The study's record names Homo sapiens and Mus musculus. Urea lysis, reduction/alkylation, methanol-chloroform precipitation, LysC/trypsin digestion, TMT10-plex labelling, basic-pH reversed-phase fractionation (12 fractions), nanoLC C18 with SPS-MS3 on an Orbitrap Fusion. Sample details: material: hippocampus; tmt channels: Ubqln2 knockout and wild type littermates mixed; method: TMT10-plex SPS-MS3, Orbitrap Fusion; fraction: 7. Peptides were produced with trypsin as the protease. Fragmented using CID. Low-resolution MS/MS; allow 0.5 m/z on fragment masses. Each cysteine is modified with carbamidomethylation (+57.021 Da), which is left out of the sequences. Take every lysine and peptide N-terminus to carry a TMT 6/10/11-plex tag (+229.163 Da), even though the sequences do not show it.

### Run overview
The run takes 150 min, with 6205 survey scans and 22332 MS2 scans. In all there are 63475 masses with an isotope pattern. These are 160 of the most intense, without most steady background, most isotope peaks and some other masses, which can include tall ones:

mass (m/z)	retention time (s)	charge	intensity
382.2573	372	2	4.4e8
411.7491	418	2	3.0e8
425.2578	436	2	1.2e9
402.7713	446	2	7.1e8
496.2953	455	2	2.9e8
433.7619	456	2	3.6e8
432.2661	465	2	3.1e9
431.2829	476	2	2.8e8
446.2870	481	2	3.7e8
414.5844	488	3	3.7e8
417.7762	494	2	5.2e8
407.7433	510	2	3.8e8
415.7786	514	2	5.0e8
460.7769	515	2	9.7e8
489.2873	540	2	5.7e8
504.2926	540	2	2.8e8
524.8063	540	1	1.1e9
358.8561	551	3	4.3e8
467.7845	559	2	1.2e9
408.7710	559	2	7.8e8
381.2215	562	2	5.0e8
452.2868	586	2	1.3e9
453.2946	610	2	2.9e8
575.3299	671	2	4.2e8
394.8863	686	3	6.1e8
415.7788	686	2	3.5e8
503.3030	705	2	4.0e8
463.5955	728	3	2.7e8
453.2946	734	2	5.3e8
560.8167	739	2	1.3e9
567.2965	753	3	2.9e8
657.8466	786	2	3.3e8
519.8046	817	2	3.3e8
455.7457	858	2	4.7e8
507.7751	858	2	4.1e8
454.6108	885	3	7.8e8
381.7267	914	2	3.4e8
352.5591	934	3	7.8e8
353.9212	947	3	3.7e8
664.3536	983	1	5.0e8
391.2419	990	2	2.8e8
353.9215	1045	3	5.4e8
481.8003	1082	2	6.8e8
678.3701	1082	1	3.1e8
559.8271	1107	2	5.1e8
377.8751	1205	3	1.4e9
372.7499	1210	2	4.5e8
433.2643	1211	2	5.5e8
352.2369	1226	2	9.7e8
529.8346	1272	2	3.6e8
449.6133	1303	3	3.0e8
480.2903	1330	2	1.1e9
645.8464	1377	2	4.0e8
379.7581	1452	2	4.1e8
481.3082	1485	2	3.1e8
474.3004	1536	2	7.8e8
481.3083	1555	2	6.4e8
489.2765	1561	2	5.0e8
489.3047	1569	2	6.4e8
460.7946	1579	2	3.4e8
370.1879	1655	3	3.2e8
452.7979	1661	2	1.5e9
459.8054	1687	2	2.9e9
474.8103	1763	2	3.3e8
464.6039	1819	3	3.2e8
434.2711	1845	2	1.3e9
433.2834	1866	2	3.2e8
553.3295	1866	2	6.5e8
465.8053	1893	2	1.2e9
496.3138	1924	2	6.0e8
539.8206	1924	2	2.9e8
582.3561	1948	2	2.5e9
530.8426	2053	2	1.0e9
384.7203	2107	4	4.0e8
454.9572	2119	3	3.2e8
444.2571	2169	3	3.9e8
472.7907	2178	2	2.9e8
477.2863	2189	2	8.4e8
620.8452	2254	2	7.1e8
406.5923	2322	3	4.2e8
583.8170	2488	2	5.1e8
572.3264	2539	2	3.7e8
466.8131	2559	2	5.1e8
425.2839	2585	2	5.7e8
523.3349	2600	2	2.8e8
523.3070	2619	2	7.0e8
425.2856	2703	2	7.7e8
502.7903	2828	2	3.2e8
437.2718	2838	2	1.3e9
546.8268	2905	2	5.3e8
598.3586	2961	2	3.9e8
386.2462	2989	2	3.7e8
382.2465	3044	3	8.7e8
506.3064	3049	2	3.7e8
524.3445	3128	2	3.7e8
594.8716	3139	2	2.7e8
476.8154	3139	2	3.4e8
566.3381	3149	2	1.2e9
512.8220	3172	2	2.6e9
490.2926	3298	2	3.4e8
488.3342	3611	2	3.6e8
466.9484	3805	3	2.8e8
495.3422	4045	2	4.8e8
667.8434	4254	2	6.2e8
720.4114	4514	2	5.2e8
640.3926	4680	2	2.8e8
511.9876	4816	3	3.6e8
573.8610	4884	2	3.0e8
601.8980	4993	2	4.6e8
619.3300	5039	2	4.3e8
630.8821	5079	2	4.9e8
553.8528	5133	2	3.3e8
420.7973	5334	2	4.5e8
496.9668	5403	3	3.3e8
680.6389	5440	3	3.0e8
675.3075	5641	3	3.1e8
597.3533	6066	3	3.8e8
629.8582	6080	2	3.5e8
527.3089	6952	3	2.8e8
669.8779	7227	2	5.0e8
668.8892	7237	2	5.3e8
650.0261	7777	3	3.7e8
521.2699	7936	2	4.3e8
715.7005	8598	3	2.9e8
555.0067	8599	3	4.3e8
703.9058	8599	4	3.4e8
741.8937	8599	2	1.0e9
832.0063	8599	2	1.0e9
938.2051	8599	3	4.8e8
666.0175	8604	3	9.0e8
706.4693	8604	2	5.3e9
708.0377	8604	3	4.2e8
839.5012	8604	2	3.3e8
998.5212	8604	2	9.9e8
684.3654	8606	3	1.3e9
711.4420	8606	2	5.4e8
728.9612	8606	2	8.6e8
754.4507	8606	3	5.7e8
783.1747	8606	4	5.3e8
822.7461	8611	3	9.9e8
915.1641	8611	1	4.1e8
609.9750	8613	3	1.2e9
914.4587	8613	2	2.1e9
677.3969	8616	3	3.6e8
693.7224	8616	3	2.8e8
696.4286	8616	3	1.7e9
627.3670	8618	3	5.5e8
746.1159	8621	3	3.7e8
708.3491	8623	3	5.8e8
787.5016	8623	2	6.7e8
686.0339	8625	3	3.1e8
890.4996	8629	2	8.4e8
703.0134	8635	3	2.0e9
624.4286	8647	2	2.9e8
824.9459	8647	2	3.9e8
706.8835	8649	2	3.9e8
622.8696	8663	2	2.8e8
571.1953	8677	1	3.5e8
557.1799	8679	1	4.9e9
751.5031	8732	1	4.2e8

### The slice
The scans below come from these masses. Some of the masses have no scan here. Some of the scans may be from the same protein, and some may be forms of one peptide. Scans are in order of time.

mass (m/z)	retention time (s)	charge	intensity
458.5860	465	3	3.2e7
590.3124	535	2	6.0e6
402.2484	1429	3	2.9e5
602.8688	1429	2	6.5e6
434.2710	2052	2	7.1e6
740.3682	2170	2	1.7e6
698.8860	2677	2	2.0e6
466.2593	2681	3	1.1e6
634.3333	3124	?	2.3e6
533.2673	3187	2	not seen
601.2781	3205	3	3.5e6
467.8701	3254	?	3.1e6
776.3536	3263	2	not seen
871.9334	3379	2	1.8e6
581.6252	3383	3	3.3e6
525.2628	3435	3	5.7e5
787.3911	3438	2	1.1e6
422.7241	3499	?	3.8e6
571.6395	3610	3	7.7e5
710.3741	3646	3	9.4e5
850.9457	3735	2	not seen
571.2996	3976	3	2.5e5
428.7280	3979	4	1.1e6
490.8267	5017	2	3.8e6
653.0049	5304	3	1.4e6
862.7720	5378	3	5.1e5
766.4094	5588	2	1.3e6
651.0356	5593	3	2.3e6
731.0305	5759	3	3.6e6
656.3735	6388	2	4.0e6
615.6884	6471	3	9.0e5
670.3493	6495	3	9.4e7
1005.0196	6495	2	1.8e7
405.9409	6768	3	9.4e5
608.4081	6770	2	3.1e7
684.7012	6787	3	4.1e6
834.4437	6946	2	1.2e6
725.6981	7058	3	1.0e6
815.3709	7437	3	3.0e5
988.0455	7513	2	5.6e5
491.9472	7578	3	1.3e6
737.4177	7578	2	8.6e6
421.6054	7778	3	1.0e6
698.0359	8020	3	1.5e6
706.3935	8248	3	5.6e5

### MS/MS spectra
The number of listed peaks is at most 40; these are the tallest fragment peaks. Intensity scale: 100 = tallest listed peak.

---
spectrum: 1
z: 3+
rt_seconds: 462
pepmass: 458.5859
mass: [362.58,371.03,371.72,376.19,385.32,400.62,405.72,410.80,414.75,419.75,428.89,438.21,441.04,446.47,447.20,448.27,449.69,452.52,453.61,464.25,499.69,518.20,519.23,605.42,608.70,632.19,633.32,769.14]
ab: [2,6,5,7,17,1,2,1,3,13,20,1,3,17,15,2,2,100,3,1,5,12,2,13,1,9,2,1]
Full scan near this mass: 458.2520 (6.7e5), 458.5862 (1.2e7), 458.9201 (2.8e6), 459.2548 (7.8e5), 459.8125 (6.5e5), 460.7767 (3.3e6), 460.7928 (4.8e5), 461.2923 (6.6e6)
Best candidate: EGTDHSAAK (confidence 0.99)
From: Metabotropic glycine receptor (Gpr158, Q8C419)
Ions assigned:
371.72	y(5)^2
376.19	y(1)
385.32	b(5)^2
419.75	b(6)-18^2
428.89	b(6)^2
447.20	y(2)
448.27	y(2)+i
452.52	parent-18^3
518.20	y(3)
519.23	y(3)+i
605.42	y(4)
632.19	b(4)
633.32	b(4)+i

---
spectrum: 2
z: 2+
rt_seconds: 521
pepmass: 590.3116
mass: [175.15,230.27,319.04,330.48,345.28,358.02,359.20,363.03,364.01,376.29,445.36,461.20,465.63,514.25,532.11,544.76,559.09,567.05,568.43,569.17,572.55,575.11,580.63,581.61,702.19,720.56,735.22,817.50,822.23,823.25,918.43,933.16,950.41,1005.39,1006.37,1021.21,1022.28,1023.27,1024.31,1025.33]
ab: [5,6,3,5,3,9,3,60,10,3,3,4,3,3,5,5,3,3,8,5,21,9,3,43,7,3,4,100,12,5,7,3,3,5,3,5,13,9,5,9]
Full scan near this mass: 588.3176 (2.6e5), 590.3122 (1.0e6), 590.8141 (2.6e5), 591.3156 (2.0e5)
Best candidate: QSSGLDTSR (confidence 0.99)
From: CREB-regulated transcription coactivator 1 (Crtc1, Q68ED7)
Ions assigned:
175.15	y(1)
358.02	b(1)
363.03	y(3)
364.01	y(3)+i
461.20	y(4)-17
514.25	b(3)-18
532.11	b(3)
581.61	parent-18^2
702.19	b(5)
735.22	y(7)
817.50	b(6)
822.23	y(8)
823.25	y(8)+i
918.43	b(7)
1005.39	b(8)
1006.37	b(8)+i

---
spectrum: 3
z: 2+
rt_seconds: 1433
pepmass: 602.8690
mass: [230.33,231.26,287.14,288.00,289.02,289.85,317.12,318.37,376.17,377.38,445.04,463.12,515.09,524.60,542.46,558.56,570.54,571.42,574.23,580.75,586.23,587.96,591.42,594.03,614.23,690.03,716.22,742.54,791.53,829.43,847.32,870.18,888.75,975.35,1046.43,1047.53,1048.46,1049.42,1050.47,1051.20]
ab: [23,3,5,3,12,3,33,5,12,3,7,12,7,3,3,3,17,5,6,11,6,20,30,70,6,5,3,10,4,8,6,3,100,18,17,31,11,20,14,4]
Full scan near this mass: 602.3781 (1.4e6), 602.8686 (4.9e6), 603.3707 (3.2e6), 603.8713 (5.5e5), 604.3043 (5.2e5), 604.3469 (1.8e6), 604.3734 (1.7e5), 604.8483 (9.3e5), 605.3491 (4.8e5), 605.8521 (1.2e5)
Best candidate: SPTVQSK (confidence 0.99)
From: Roundabout homolog 1 (Robo1, O89026)
Ions assigned:
289.02	a(1)
317.12	b(1)
376.17	y(1)
463.12	y(2)
515.09	b(3)
574.23	y(3)-17
586.23	a(4)
591.42	y(3)
594.03	parent-18^2
614.23	b(4)
742.54	b(5)
791.53	y(5)
829.43	b(6)
888.75	y(6)

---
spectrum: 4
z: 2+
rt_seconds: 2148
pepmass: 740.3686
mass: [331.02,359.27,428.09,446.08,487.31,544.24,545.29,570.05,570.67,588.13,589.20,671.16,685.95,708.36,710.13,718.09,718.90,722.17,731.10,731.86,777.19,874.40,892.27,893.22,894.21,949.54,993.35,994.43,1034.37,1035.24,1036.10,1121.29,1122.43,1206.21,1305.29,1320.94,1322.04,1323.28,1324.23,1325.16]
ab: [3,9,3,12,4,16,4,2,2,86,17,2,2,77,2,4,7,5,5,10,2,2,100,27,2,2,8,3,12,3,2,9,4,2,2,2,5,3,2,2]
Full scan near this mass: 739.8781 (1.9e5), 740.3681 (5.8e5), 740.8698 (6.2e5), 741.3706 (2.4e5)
Best candidate: ESPSFDTPSQR (confidence 0.99)
From: Sodium-driven chloride bicarbonate exchanger (Slc4a10, Q5DTL9)
Ions assigned:
331.02	a(1)
359.27	b(1)
428.09	b(2)-18
446.08	b(2)
487.31	y(4)
570.05	y(5)-18
588.13	y(5)
589.20	y(5)+i
777.19	b(5)
874.40	b(6)-18
892.27	b(6)
893.22	b(6)+i
993.35	b(7)
994.43	b(7)+i
1034.37	y(9)
1035.24	y(9)+i
1121.29	y(10)
1122.43	y(10)+i

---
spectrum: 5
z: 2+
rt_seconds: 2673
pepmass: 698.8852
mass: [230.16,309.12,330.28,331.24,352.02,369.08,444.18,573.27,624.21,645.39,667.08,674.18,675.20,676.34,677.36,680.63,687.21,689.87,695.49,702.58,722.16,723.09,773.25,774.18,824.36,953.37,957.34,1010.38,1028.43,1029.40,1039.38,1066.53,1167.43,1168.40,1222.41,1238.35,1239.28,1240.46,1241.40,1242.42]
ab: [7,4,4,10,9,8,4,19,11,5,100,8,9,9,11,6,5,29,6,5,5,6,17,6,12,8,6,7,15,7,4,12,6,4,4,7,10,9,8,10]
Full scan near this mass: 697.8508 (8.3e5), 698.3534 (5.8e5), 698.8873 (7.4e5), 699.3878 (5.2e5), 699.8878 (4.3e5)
Best candidate: TLEEAPSAPPR (confidence 0.99)
From: Roundabout homolog 1 (Robo1, O89026)
Ions assigned:
331.24	b(1)
352.02	y(3)-17
369.08	y(3)
444.18	b(2)
573.27	b(3)
624.21	y(6)
674.18	a(4)
677.36	y(7)-18
689.87	parent-18^2
695.49	y(7)
773.25	b(5)
774.18	b(5)+i
824.36	y(8)
953.37	y(9)
957.34	b(7)
1010.38	b(8)-18
1028.43	b(8)
1029.40	b(8)+i
1066.53	y(10)
1222.41	b(10)

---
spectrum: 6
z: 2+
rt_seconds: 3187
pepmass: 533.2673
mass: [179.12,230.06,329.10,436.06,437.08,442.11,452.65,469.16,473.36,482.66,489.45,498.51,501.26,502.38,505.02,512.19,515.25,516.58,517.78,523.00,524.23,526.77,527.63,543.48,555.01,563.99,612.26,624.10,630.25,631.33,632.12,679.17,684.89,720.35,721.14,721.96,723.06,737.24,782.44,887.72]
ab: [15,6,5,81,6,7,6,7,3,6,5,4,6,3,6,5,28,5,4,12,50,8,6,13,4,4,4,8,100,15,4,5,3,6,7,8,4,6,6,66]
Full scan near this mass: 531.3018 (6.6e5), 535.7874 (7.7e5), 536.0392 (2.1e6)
Best candidate: LVTSPCC (confidence 0.95)
From: Heat shock protein HSP 90-alpha (Hsp90aa1, P07901)
Ions assigned:
179.12	y(1)
436.06	y(3)
437.08	y(3)+i
442.11	b(2)
505.02	y(4)-18
515.25	a(3)
523.00	y(4)
524.23	parent-18^2
543.48	b(3)
612.26	b(4)-18
624.10	y(5)
630.25	b(4)
631.33	b(4)+i

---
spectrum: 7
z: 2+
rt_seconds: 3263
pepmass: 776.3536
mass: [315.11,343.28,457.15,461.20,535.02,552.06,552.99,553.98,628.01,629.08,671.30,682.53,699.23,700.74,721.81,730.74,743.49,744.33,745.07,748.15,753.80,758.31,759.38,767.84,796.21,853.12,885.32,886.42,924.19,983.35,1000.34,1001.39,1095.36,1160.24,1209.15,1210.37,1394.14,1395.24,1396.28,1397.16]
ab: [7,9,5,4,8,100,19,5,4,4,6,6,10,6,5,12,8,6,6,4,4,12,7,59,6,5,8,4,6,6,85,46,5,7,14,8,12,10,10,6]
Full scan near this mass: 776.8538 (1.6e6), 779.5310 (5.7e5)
Best candidate: LNGNAWDCGCR (confidence 0.99)
From: Reticulon-4 receptor-like 1 (Rtn4rl1, Q8K0S5)
Ions assigned:
315.11	a(1)
343.28	b(1)
457.15	b(2)
535.02	y(4)-17
552.06	y(4)
552.99	y(4)+i
671.30	a(5)
699.23	b(5)
853.12	y(6)
885.32	b(6)
886.42	b(6)+i
924.19	y(7)
983.35	b(7)-17
1000.34	b(7)
1001.39	b(7)+i
1095.36	y(9)
1160.24	b(8)
1209.15	y(10)

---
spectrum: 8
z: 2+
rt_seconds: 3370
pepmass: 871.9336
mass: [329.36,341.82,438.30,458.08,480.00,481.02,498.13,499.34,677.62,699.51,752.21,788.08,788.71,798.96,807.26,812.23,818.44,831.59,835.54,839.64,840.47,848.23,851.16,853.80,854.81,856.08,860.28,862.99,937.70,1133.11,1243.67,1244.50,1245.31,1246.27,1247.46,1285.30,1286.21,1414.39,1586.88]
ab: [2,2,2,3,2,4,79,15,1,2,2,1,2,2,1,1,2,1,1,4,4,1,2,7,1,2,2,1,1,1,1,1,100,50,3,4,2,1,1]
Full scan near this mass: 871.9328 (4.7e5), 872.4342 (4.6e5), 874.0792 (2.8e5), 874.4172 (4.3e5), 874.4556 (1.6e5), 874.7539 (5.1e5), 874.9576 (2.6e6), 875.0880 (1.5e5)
Best candidate: VEPSGITCGDPPER (confidence 0.90)
From: Netrin-G2 (Ntng2, Q8R4F1)
Ions assigned:
458.08	b(2)
480.00	y(4)-18
481.02	y(4)-17
498.13	y(4)
1245.31	b(10)
1246.27	b(10)+i
1285.30	y(12)
1286.21	y(12)+i

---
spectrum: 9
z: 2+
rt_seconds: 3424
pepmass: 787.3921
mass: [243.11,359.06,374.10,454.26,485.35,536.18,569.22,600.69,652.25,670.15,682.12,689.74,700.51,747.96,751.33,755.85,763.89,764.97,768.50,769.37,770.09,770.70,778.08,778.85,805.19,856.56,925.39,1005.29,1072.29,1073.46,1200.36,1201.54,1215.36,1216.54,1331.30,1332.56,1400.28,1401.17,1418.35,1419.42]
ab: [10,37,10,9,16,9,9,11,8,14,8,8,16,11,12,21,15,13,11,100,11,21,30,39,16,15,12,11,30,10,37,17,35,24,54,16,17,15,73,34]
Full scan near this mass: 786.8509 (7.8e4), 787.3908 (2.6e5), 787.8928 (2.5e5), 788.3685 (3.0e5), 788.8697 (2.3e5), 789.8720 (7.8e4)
Best candidate: EPITVSSEQMSH (confidence 0.99)
From: Carbonic anhydrase 2 (Ca2, P00920)
Ions assigned:
243.11	y(2)
359.06	b(1)
374.10	y(3)
569.22	b(3)
652.25	b(4)-18
670.15	b(4)
751.33	b(5)-18
769.37	b(5)
778.08	parent-18^2
805.19	y(7)
925.39	b(7)-18
1005.29	y(9)
1072.29	b(8)
1073.46	b(8)+i
1200.36	b(9)
1201.54	b(9)+i
1215.36	y(11)
1216.54	y(11)+i
1331.30	b(10)
1418.35	b(11)
1419.42	b(11)+i

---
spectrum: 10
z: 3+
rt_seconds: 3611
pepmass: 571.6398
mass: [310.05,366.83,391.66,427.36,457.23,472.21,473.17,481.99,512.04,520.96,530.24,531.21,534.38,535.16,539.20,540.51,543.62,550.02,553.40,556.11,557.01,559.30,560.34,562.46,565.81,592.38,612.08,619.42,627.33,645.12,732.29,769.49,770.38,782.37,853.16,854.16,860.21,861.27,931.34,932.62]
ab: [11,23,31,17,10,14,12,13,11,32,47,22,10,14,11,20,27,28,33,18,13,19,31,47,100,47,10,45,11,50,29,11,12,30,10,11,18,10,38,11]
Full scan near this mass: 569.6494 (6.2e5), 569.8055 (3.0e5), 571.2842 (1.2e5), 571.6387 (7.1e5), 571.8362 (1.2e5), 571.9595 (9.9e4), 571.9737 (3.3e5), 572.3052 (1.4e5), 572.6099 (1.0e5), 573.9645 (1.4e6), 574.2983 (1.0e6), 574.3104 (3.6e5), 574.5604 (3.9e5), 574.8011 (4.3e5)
Best candidate: QNFLQAHN(deam)GQGLR (confidence 0.98)
From: Tyrosine-protein phosphatase non-receptor type 23 (Ptpn23, Q6PB44)
Ions assigned:
391.66	y(7)^2
427.36	y(8)^2
457.23	b(6)-18^2
472.21	b(2)
530.24	y(5)
531.21	y(5)+i
535.16	b(7)^2
565.81	parent-18^3
592.38	b(8)^2
619.42	b(3)
645.12	y(6)
732.29	b(4)
782.37	y(7)
853.16	y(8)
860.21	b(5)
861.27	b(5)+i
931.34	b(6)

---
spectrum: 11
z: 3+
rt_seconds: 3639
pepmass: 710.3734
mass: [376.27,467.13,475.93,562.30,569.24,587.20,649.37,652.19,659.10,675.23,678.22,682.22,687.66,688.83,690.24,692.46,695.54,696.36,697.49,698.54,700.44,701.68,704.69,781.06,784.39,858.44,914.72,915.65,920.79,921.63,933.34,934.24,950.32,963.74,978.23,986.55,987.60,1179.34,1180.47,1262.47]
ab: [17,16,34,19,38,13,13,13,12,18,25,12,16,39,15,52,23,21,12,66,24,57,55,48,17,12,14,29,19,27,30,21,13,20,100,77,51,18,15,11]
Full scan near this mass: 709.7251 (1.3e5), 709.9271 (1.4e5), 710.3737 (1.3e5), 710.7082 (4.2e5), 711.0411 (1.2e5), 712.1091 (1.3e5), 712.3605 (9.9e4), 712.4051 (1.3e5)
Best candidate: ANFSTNNSNPGARPPSLR (confidence 0.90)
From: Activated CDC42 kinase 1 (Tnk2, O54967)
Ions assigned:
475.93	y(9)^2
562.30	b(3)
569.24	y(5)
649.37	b(4)
690.24	y(13)^2
704.69	parent-18^3
781.06	b(13)^2
784.39	y(15)^2
914.72	y(17)^2
921.63	b(16)^2
950.32	y(9) or a(7)
978.23	b(7) or b(17)^2
1179.34	b(9)
1180.47	b(9)+i

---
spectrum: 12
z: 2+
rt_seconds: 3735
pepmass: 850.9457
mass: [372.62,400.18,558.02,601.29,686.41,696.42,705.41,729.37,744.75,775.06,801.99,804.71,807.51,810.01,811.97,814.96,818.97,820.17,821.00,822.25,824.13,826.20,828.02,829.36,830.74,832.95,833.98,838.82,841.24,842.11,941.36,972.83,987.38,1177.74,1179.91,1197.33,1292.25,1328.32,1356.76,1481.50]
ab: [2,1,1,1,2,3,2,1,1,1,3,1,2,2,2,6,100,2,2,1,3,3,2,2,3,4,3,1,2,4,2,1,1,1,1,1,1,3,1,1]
Best candidate: DQGAQM(ox)EPLLPTR (confidence 0.90)
From: Sodium-driven chloride bicarbonate exchanger (Slc4a10, Q5DTL9)
Ions assigned:
696.42	y(6)
842.11	parent-18^2

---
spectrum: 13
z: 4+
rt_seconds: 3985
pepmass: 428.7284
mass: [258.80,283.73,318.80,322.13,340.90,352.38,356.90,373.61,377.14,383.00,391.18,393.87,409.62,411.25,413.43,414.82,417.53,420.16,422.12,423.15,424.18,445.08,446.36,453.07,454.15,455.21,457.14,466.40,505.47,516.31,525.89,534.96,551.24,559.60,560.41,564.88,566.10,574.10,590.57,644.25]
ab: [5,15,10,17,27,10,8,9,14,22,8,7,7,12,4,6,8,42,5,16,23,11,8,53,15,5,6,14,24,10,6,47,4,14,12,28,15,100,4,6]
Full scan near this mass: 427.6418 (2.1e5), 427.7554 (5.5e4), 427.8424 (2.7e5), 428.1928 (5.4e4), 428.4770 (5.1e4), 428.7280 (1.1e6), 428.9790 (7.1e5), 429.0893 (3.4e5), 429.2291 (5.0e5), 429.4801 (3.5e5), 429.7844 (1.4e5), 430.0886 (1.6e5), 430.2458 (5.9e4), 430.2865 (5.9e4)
Best candidate: TNAQHLDHIMFR (confidence 0.99)
From: Phosphoacetylglucosamine mutase (Pgm3, Q9CYR6)
Ions assigned:
283.73	y(4)^2
322.13	y(2)
391.18	b(5)^2
409.62	y(6)^2
424.18	parent-18^4
445.08	b(2)
453.07	y(3)
454.15	y(3)+i
457.14	y(7)-18^2
466.40	y(7)^2
505.47	b(7)^2
516.31	b(3)
534.96	y(8)^2
574.10	b(8)^2
644.25	b(4)

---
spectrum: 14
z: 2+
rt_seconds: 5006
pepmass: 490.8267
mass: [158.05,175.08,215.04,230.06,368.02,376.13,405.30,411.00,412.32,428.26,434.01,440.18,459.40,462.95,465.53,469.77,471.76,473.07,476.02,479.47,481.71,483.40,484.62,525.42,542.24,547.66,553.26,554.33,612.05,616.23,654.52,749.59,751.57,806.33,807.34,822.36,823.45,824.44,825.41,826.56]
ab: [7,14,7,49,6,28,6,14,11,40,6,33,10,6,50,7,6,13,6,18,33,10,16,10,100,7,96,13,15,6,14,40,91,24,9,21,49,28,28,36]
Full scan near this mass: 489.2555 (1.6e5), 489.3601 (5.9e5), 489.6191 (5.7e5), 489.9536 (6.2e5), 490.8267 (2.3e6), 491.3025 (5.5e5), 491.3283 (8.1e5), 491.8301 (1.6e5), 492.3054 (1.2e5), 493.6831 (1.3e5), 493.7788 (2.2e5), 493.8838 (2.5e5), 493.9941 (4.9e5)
Best candidate: PLLPVGR (confidence 0.85) or PILPVGR (confidence 0.10)
These differ only by I and L, which have the same mass.
From: Eukaryotic translation initiation factor 4 gamma 3 (Eif4g3, Q80XI3) (or a close relative)
Ions assigned for the first candidate:
158.05	y(1)-17
175.08	y(1)
215.04	y(2)-17
412.32	a(2)
428.26	y(4)
440.18	b(2)
481.71	parent-18^2
525.42	a(3)
553.26	b(3)
554.33	b(3)+i
654.52	y(6)
749.59	b(5)
806.33	b(6)
807.34	b(6)+i

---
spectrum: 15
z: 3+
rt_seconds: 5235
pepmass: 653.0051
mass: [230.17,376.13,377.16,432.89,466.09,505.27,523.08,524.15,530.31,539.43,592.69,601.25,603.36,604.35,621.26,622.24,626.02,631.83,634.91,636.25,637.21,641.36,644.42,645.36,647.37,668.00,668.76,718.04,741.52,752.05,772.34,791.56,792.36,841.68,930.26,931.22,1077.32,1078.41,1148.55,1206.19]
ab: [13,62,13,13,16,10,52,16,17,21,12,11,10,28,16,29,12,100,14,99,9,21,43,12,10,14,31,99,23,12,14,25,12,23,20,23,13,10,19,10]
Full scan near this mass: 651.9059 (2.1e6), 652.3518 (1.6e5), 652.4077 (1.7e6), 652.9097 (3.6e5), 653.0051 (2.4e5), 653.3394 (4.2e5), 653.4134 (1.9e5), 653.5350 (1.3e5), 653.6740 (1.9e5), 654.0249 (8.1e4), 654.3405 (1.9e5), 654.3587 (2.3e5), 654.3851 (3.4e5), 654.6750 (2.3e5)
Best candidate: QAEETAAFEEVM(ox)K (confidence 0.99)
From: CREB-regulated transcription coactivator 1 (Crtc1, Q68ED7)
Ions assigned:
376.13	y(1)
377.16	y(1)+i
466.09	b(7)^2
505.27	y(6)-18^2
523.08	y(2)
524.15	y(2)+i
530.31	b(8)-18^2
539.43	b(8)^2
622.24	y(3)
636.25	y(9)^2
668.76	b(10)^2
718.04	b(11)^2
930.26	b(7)
1077.32	b(8)
1078.41	b(8)+i

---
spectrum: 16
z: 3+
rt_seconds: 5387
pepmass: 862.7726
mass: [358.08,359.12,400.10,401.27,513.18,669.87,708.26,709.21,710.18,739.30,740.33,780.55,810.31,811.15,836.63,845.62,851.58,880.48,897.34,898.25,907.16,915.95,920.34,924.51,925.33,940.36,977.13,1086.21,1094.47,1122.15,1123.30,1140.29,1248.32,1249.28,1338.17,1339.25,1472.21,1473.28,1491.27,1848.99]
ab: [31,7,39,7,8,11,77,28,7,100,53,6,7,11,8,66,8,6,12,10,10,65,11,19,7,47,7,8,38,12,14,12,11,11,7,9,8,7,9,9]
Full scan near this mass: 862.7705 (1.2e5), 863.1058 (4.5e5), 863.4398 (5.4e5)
Best candidate: QPPGVPN(deam)GPSSPTNESAPELPQR (confidence 0.90)
From: WAS/WASL-interacting protein family member 2 (Wipf2, Q6PEV3)
Ions assigned:
358.08	b(1)
359.12	b(1)+i
400.10	y(3)
401.27	y(3)+i
513.18	y(4)
669.87	y(12)^2
708.26	b(5)
709.21	b(5)+i
739.30	y(6)
740.33	y(6)+i
810.31	y(7)
836.63	b(15)-18^2 or b(15)-17^2
845.62	b(15)^2
897.34	y(8)
920.34	b(7)
924.51	b(17)^2
940.36	y(18)^2
1094.47	b(20)^2
1140.29	y(10)

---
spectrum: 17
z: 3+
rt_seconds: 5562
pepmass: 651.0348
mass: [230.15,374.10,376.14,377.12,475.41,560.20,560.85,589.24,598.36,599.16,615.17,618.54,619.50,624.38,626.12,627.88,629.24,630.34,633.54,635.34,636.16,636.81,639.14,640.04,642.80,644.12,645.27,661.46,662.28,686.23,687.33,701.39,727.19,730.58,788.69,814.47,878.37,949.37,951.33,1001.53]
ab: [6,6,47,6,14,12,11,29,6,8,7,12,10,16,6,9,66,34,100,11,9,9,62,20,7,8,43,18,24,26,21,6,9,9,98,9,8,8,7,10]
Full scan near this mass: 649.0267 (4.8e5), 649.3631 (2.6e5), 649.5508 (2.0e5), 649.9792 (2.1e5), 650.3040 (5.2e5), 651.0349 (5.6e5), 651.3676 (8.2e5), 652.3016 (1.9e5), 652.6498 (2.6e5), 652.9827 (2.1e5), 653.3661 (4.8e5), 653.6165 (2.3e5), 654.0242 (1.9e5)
Best candidate: YSVEVAASTGAGPGVK (confidence 0.99)
From: Roundabout homolog 1 (Robo1, O89026)
Ions assigned:
376.14	y(1)
377.12	y(1)+i
475.41	y(2) or b(7)^2
560.20	b(9)-18^2
624.38	b(11)-18^2
629.24	y(4)
630.34	y(4)+i
633.54	b(11)^2
645.27	parent-18^3
662.28	b(12)^2
686.23	y(5)
701.39	b(13)-18^2
788.69	b(15)^2
814.47	y(7)
878.37	b(6)
949.37	b(7)

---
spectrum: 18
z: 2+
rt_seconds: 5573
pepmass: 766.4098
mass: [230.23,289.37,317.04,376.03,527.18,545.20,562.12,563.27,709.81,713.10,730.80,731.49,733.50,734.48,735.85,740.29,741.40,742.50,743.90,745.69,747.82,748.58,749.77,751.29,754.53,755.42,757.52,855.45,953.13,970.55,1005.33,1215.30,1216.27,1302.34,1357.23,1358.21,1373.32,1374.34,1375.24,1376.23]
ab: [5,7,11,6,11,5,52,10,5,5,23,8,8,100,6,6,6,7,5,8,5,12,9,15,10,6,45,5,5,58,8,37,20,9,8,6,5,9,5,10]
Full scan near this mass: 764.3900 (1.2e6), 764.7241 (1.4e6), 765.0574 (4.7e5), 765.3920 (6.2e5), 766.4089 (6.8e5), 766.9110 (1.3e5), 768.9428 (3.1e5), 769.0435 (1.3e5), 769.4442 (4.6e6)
Best candidate: SPISQLDCLNR (confidence 0.99)
From: Transducin-like enhancer protein 3 (Tle3, Q08122)
Ions assigned:
317.04	b(1)
527.18	b(3)
545.20	y(4)-17
562.12	y(4)
563.27	y(4)+i
742.50	b(5)
757.52	parent-18^2
855.45	b(6)
970.55	b(7)
1005.33	y(8)
1215.30	y(10)
1216.27	y(10)+i

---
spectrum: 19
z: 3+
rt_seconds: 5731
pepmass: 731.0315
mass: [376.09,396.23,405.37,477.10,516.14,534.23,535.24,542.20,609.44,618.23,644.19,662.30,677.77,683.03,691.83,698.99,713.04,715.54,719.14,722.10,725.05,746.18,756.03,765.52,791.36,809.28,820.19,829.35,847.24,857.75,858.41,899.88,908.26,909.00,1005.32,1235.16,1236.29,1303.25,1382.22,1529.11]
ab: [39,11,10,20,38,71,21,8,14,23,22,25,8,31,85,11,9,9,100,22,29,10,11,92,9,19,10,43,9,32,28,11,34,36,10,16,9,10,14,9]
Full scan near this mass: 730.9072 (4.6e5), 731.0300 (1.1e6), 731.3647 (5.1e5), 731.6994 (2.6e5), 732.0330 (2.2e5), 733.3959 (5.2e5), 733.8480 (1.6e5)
Best candidate: PSQGM(ox)TSADDFFQGTK (confidence 0.95)
From: Dihydropyrimidinase-related protein 1 (Crmp1, P97427)
Ions assigned:
376.09	y(1)
405.37	y(5)^2
477.10	y(2)
516.14	y(3)-18
534.23	y(3)
535.24	y(3)+i
542.20	b(3)
618.23	b(10)^2
644.19	y(4)-18
662.30	y(4)
683.03	b(11)-18^2
691.83	b(11)^2
725.05	parent-18^3
746.18	b(5)
765.52	b(12)^2
791.36	y(5)-18
809.28	y(5)
820.19	b(13)-18^2
829.35	b(13)^2
847.24	b(6)
857.75	b(14)^2
908.26	b(15)^2
1005.32	b(8)
1235.16	b(10)
1236.29	b(10)+i
1382.22	b(11)

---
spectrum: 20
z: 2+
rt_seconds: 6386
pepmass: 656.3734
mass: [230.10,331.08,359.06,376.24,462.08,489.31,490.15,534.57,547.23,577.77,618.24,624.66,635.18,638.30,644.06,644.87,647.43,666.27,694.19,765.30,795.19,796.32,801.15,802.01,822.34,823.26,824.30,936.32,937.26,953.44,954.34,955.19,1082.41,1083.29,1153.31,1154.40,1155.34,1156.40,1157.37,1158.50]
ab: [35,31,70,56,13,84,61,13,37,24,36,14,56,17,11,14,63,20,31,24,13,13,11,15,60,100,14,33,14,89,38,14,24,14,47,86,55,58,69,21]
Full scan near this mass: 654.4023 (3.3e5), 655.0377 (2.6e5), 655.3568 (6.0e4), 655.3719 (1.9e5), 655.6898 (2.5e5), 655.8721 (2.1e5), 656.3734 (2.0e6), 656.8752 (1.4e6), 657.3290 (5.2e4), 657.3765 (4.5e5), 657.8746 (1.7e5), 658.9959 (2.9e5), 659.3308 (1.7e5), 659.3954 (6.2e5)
Best candidate: EMGFELK (confidence 0.99)
From: Ubiquitin-associated protein 1 (Ubap1, Q8BH48)
Ions assigned:
331.08	a(1)
359.06	b(1)
376.24	y(1)
462.08	a(2)
489.31	y(2)
547.23	b(3)
618.24	y(3)
647.43	parent-18^2
666.27	a(4)
694.19	b(4)
765.30	y(4)
822.34	y(5)
823.26	b(5)
824.30	b(5)+i
936.32	b(6)
937.26	b(6)+i
953.44	y(6)
954.34	y(6)+i

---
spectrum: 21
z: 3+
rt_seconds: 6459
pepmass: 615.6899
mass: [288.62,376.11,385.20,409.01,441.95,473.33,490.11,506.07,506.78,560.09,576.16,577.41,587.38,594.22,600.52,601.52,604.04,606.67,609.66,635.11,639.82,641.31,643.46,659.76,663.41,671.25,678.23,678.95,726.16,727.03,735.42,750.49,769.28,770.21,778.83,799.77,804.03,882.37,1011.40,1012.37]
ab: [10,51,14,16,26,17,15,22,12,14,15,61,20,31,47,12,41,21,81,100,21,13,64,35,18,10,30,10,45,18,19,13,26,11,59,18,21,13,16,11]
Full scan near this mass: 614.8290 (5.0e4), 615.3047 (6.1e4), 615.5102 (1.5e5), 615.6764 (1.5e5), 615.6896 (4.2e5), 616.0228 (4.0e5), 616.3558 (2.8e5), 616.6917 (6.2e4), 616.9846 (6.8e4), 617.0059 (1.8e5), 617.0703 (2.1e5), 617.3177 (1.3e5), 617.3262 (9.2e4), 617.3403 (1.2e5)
Best candidate: NLALQLEQESNK (confidence 0.99)
From: Rho-associated protein kinase 1 (Rock1, P70335)
Ions assigned:
376.11	y(1)
441.95	b(6)^2
490.11	y(2)
506.07	b(7)^2
577.41	y(3)
609.66	parent-18^3
635.11	b(9)^2
641.31	b(4)
659.76	y(9)^2
678.23	b(10)^2
735.42	b(11)^2
769.28	b(5)
770.21	b(5)+i
882.37	b(6)
1011.40	b(7)
1012.37	b(7)+i

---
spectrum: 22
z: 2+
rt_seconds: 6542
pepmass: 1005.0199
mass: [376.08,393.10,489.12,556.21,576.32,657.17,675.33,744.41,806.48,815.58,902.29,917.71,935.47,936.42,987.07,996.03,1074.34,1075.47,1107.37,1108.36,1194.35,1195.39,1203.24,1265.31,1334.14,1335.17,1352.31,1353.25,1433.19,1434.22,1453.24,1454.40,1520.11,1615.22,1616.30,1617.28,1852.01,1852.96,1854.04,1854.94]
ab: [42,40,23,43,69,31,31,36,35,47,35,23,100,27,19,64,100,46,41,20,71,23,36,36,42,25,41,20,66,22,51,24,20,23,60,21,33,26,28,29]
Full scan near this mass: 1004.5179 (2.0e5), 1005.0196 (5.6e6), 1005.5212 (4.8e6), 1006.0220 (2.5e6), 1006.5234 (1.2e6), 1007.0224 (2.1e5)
Best candidate: YYTSASGDEMVSLK (confidence 0.99)
From: Heat shock protein HSP 90-alpha (Hsp90aa1, P07901)
Ions assigned:
376.08	y(1)
393.10	b(1)
489.12	y(2)
556.21	b(2)
576.32	y(3)
657.17	b(3)
675.33	y(4)
744.41	b(4)
806.48	y(5)
902.29	b(6)
935.47	y(6)
936.42	y(6)+i
996.03	parent-18^2
1074.34	b(8)
1075.47	b(8)+i
1107.37	y(8)
1108.36	y(8)+i
1194.35	y(9)
1195.39	y(9)+i
1203.24	b(9)
1265.31	y(10)
1352.31	y(11)
1353.25	y(11)+i
1453.24	y(12)
1454.40	y(12)+i

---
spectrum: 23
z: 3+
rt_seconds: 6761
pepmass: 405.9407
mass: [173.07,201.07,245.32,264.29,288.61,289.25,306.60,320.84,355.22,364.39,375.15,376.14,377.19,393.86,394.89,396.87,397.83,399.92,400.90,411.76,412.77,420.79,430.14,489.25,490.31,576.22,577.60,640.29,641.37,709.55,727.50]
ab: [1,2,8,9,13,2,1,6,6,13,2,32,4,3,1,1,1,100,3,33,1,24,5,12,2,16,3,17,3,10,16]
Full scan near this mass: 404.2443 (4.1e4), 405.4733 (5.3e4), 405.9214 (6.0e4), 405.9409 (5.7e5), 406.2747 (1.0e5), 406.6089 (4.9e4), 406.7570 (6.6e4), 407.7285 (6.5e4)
Best candidate: SIPLSIK (confidence 0.85) or SLPLSLK (confidence 0.10)
These differ only by I and L, which have the same mass.
From: (E3-independent) E2 ubiquitin-conjugating enzyme UBE2O (Ube2o, Q6ZPJ3) (or a close relative)
Ions assigned for the first candidate:
245.32	y(2)^2
264.29	b(3)^2
288.61	y(3)^2
320.84	b(4)^2
355.22	b(5)-18^2
364.39	b(5)^2
376.14	y(1)
377.19	y(1)+i
393.86	y(5)^2
399.92	parent-18^3
411.76	b(6)-18^2
420.79	b(6)^2
430.14	b(2)
489.25	y(2)
490.31	y(2)+i
576.22	y(3)
640.29	b(4)
641.37	b(4)+i

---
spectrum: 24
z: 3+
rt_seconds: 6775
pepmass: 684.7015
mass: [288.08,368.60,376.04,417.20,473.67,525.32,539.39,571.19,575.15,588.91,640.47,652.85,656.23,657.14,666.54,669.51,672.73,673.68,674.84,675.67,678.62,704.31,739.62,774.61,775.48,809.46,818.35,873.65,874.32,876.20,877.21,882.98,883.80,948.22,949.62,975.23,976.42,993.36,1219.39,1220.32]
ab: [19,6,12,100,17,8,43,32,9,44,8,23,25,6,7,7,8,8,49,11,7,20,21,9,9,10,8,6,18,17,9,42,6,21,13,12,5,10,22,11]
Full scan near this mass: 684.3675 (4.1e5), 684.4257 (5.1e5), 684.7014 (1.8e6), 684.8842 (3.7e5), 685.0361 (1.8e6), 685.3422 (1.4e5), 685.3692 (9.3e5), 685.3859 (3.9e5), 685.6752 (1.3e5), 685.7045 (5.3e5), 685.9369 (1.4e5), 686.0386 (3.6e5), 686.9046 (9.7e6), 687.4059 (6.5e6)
Best candidate: KMDLMVGDEASELR (confidence 0.99)
From: Isoform 2 of Actin-related protein 2 (ACTR2, P61160-2, Homo sapiens)
Ions assigned:
288.08	y(2)
417.20	y(3)
473.67	b(4)^2
539.39	b(5)^2
575.15	y(5)
588.91	b(6)^2
674.84	b(8)^2
678.62	parent-18^3
704.31	y(6)
739.62	b(9)^2
774.61	b(10)^2
809.46	b(11)-18^2
818.35	b(11)^2
873.65	b(12)-18^2
876.20	y(8)
877.21	y(8)+i
882.98	b(12)^2
975.23	y(9)
976.42	y(9)+i
1219.39	y(11)
1220.32	y(11)+i

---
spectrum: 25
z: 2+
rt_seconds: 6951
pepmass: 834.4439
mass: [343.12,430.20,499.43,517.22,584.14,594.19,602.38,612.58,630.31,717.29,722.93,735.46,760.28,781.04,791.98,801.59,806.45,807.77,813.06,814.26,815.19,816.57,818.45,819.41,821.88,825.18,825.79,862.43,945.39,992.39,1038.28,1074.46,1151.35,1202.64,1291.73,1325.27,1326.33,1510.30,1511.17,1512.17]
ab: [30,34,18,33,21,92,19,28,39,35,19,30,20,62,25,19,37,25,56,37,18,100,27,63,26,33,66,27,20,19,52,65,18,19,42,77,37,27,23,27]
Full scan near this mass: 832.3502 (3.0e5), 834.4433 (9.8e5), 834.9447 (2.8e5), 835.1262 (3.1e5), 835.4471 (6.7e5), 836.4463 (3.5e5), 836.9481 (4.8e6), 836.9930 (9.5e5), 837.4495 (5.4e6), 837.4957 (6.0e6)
Best candidate: LSSLSDLEQQYR (confidence 0.99)
From: Receptor tyrosine-protein kinase erbB-4 (Erbb4, Q61527)
Ions assigned:
343.12	b(1)
430.20	b(2)
517.22	b(3)
594.19	y(4)
602.38	a(4)
630.31	b(4)
717.29	b(5)
825.79	parent-18^2
945.39	b(7)
1038.28	y(8)
1074.46	b(8)
1151.35	y(9)
1202.64	b(9)

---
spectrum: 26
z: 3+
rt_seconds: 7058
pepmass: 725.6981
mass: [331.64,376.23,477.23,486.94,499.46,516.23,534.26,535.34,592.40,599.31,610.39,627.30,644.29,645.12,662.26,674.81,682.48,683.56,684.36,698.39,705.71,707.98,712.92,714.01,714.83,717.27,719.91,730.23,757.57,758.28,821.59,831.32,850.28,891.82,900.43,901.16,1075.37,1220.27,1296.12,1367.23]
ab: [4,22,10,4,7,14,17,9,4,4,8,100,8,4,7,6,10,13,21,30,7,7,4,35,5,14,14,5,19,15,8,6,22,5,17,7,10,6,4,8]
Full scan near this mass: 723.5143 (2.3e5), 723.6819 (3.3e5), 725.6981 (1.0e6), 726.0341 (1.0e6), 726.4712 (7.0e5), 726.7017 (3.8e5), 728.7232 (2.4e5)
Against scan 19, this peptide measures about 16.00 Da lighter. Recurring here: scan 19's y(1), y(2), y(3) and y(4). Shifted by that mass, divided by the ion's charge: that scan's b(5) to 730.23, b(6) to 831.32, b(10)^2 to 610.39, b(11)^2 to 683.56, b(12)^2 to 757.57.
Best candidate: PSQGMTSADDFFQGTK (confidence 0.90)
From: Dihydropyrimidinase-related protein 1 (Crmp1, P97427)
Ions assigned:
331.64	y(4)^2
376.23	y(1)
477.23	y(2)
516.23	y(3)-18
534.26	y(3)
599.31	b(4)
610.39	b(10)^2
644.29	y(4)-18
662.26	y(4)
674.81	b(11)-18^2
683.56	b(11)^2
719.91	parent-18^3
730.23	b(5)
757.57	b(12)^2
821.59	b(13)^2
831.32	b(6)
850.28	b(14)^2
900.43	b(15)^2 or b(7)-18

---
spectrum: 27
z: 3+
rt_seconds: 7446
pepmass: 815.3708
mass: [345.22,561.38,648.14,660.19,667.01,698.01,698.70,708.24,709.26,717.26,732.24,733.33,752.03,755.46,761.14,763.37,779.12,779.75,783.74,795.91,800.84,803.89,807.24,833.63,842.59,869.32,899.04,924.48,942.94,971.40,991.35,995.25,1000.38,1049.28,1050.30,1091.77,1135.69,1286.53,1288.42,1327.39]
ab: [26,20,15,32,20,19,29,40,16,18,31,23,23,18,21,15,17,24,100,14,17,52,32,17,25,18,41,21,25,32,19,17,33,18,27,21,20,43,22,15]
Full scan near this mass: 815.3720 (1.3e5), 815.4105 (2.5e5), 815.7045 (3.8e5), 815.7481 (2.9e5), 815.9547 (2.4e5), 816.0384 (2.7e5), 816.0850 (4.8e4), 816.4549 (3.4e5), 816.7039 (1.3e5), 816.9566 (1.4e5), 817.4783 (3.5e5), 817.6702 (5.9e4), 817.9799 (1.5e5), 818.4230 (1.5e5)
Best candidate: SYPMPDEPFCTELSEEQR (confidence 0.90)
From: Cytochrome c oxidase subunit 4 isoform 2, mitochondrial (Cox4i2, Q91W29)
Ions assigned:
561.38	y(4)
648.14	y(5)
698.70	y(11)^2
708.24	b(4)
709.26	b(4)+i
761.14	y(6)
842.59	b(12)^2
869.32	y(14)^2
899.04	b(13)^2
991.35	y(8)
1049.28	b(7)
1135.69	b(17)^2

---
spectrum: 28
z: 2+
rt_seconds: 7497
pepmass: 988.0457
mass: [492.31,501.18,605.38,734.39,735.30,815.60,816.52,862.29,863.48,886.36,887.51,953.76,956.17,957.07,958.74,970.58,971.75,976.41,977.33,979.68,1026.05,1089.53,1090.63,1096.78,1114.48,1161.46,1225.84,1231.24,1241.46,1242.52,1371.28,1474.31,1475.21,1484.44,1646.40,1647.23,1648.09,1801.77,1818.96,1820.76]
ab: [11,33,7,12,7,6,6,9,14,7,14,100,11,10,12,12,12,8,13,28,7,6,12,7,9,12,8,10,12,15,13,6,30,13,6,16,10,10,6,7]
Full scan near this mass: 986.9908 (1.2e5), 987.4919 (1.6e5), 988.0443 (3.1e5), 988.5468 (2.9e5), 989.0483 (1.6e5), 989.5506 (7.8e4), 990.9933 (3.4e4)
Best candidate: VYLEQNLAAQDNVLR (confidence 0.99)
From: Tyrosine-protein phosphatase non-receptor type 23 (Ptpn23, Q6PB44)
Ions assigned:
492.31	b(2)
501.18	y(4)
605.38	b(3)
734.39	b(4)
735.30	b(4)+i
862.29	b(5)
886.36	y(8)
976.41	b(6)
1089.53	b(7)
1241.46	y(11)

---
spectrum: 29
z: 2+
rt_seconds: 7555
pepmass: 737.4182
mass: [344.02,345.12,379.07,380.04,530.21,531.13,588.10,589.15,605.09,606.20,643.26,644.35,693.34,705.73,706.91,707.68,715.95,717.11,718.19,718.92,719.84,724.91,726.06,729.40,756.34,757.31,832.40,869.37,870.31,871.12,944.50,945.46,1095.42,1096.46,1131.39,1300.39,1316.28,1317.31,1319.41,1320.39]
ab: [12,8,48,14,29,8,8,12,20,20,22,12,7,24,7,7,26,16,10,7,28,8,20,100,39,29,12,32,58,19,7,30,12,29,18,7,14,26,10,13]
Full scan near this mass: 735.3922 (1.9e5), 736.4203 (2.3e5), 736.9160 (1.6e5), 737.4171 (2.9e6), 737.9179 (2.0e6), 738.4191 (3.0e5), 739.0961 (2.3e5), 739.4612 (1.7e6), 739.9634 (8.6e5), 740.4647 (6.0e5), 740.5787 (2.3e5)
Best candidate: NGELLLPEGFR (confidence 0.99)
From: BTB/POZ domain-containing protein KCTD4 (Kctd4, Q9D7X1)
Ions assigned:
344.02	b(1)
379.07	y(3)
380.04	y(3)+i
530.21	b(3)
531.13	b(3)+i
588.10	y(5)-17
605.09	y(5)
643.26	b(4)
644.35	b(4)+i
729.40	parent-17^2
756.34	b(5)
869.37	b(6)
944.50	y(8)
1095.42	b(8)

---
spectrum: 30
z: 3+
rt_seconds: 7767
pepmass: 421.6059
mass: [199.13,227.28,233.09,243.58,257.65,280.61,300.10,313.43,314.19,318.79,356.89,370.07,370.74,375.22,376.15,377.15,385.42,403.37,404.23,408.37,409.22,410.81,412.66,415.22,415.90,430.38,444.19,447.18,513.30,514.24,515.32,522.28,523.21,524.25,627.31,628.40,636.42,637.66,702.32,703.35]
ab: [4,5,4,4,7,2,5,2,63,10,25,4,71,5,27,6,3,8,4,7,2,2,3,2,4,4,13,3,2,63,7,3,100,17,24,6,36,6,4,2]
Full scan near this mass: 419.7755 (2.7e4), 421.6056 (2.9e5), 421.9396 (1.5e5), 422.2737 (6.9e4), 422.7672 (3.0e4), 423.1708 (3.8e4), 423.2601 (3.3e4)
Best candidate: RAGILM(ox)K (confidence 0.99)
From: RING-type E3 ubiquitin transferase (Mkrn1, F6QJX8)
Ions assigned:
257.65	b(3)^2
314.19	b(4)^2
318.79	y(3)^2
370.74	b(5)^2
375.22	y(4)^2
376.15	y(1)
377.15	y(1)+i
444.19	b(6)^2
514.24	b(3)
515.32	b(3)+i
523.21	y(2)
524.25	y(2)+i
627.31	b(4)
628.40	b(4)+i
636.42	y(3)

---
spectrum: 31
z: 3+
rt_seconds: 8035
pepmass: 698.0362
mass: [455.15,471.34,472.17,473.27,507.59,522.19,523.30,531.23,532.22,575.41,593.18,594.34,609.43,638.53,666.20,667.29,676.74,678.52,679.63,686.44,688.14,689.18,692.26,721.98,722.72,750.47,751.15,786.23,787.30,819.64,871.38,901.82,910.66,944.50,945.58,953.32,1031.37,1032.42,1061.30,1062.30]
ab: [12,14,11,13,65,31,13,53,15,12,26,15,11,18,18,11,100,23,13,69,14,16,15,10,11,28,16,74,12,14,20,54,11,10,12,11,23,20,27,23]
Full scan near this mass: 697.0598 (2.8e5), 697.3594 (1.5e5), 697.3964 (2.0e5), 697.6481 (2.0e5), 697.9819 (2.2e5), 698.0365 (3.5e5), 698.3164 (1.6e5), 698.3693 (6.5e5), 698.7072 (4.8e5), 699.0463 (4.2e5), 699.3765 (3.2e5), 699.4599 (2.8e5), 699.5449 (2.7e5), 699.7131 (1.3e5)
Best candidate: QLPQFTSPELEAPYSR (confidence 0.90)
From: Vacuolar fusion protein MON1 homolog B (Mon1b, Q8BMQ8)
Ions assigned:
471.34	b(2)
522.19	y(4)
523.30	y(4)+i
531.23	y(9)^2
593.18	y(5)
676.74	b(10)-18^2
692.26	parent-18^3
750.47	b(11)^2
786.23	b(12)^2
944.50	b(6)
1031.37	b(7)
1032.42	b(7)+i
1061.30	y(9)

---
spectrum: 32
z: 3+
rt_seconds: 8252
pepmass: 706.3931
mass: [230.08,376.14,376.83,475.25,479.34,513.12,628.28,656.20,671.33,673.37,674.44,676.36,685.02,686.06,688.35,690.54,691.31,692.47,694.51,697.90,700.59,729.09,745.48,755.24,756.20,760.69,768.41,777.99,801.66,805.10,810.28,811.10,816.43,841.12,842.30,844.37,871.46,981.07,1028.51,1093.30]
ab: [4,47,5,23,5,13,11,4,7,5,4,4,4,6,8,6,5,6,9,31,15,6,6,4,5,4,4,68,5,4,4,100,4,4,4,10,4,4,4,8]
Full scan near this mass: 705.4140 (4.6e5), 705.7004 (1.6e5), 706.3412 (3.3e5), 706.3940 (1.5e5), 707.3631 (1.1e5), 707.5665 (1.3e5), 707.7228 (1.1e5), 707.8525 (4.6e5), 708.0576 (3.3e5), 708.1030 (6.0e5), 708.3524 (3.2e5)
Best candidate: ELTDGVIATFNVDHK (confidence 0.99)
From: Neuron navigator 2 (NAV2, Q8IVL1, Homo sapiens)
Ions assigned:
376.14	y(1)
479.34	b(7)^2
513.12	y(2)
628.28	y(3)
688.35	b(4)
700.59	parent-18^3
816.43	a(6)
844.37	b(6)
1028.51	b(8)

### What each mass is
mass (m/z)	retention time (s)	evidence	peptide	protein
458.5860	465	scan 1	EGTDHSAAK	Gpr158
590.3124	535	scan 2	QSSGLDTSR	Crtc1
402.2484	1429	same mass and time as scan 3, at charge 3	SPTVQSK	Robo1
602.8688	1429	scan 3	SPTVQSK	Robo1
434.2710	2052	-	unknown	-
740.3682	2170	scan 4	ESPSFDTPSQR	Slc4a10
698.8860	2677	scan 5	TLEEAPSAPPR	Robo1
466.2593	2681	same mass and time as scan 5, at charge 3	TLEEAPSAPPR	Robo1
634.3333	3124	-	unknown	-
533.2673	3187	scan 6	LVTSPCC	Hsp90aa1
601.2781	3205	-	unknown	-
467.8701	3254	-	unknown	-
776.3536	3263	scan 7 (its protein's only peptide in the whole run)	LNGNAWDCGCR	Rtn4rl1 (rests on one peptide)
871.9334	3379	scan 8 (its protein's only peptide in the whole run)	VEPSGITCGDPPER	Ntng2 (rests on one peptide)
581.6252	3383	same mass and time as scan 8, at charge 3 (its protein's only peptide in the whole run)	VEPSGITCGDPPER	Ntng2 (rests on one peptide)
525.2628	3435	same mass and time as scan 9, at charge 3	EPITVSSEQMSH	Ca2
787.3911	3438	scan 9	EPITVSSEQMSH	Ca2
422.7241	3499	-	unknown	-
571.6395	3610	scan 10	QNFLQAHN(deam)GQGLR	Ptpn23
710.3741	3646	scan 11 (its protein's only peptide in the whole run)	ANFSTNNSNPGARPPSLR	Tnk2 (rests on one peptide)
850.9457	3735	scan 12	DQGAQM(ox)EPLLPTR	Slc4a10
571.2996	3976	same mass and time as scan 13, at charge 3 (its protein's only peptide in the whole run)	TNAQHLDHIMFR	Pgm3 (rests on one peptide)
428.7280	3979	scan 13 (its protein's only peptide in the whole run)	TNAQHLDHIMFR	Pgm3 (rests on one peptide)
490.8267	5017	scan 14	PLLPVGR	Eif4g3 (or a close relative)
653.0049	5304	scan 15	QAEETAAFEEVM(ox)K	Crtc1
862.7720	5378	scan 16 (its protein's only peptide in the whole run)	QPPGVPN(deam)GPSSPTNESAPELPQR	Wipf2 (rests on one peptide)
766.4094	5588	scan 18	SPISQLDCLNR	Tle3
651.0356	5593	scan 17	YSVEVAASTGAGPGVK	Robo1
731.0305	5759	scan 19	PSQGM(ox)TSADDFFQGTK	Crmp1
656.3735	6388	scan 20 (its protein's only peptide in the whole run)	EMGFELK	Ubap1 (rests on one peptide)
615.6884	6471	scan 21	NLALQLEQESNK	Rock1
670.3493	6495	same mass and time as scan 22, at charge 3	YYTSASGDEMVSLK	Hsp90aa1
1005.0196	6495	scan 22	YYTSASGDEMVSLK	Hsp90aa1
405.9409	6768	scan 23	SIPLSIK	Ube2o (or a close relative)
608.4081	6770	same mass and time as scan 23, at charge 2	SIPLSIK	Ube2o (or a close relative)
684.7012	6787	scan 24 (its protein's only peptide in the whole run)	KMDLMVGDEASELR	ACTR2 (rests on one peptide)
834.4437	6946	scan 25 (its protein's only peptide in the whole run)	LSSLSDLEQQYR	Erbb4 (rests on one peptide)
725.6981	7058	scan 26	PSQGMTSADDFFQGTK	Crmp1
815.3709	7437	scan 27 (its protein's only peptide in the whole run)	SYPMPDEPFCTELSEEQR	Cox4i2 (rests on one peptide)
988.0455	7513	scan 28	VYLEQNLAAQDNVLR	Ptpn23
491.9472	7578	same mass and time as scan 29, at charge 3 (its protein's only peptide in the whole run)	NGELLLPEGFR	Kctd4 (rests on one peptide)
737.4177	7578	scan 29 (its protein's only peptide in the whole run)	NGELLLPEGFR	Kctd4 (rests on one peptide)
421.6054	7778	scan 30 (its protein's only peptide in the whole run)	RAGILM(ox)K	Mkrn1 (rests on one peptide)
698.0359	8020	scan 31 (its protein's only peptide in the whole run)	QLPQFTSPELEAPYSR	Mon1b (rests on one peptide)
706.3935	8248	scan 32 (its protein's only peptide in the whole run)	ELTDGVIATFNVDHK	NAV2 (rests on one peptide)

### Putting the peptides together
- Scans 2 and 15: 2 peptides of CREB-regulated transcription coactivator 1 (Crtc1, Q68ED7). These scans cover residues 21-33 and 85-93 of its 630 residues.
- Scans 3, 5 and 17: 3 peptides of Roundabout homolog 1 (Robo1, O89026). These scans cover residues 731-741, 809-824 and 1453-1459 of its 1612 residues.
- Scans 4 and 12: 2 peptides of Sodium-driven chloride bicarbonate exchanger (Slc4a10, Q5DTL9). These scans cover residues 5-17 and 88-98 of its 1118 residues.
- Scans 6 and 22: 2 peptides of Heat shock protein HSP 90-alpha (Hsp90aa1, P07901). These scans cover residues 466-479 and 593-599 of its 733 residues.
- Scans 10 and 28: 2 peptides of Tyrosine-protein phosphatase non-receptor type 23 (Ptpn23, Q6PB44). These scans cover residues 616-630 and 1659-1671 of its 1692 residues.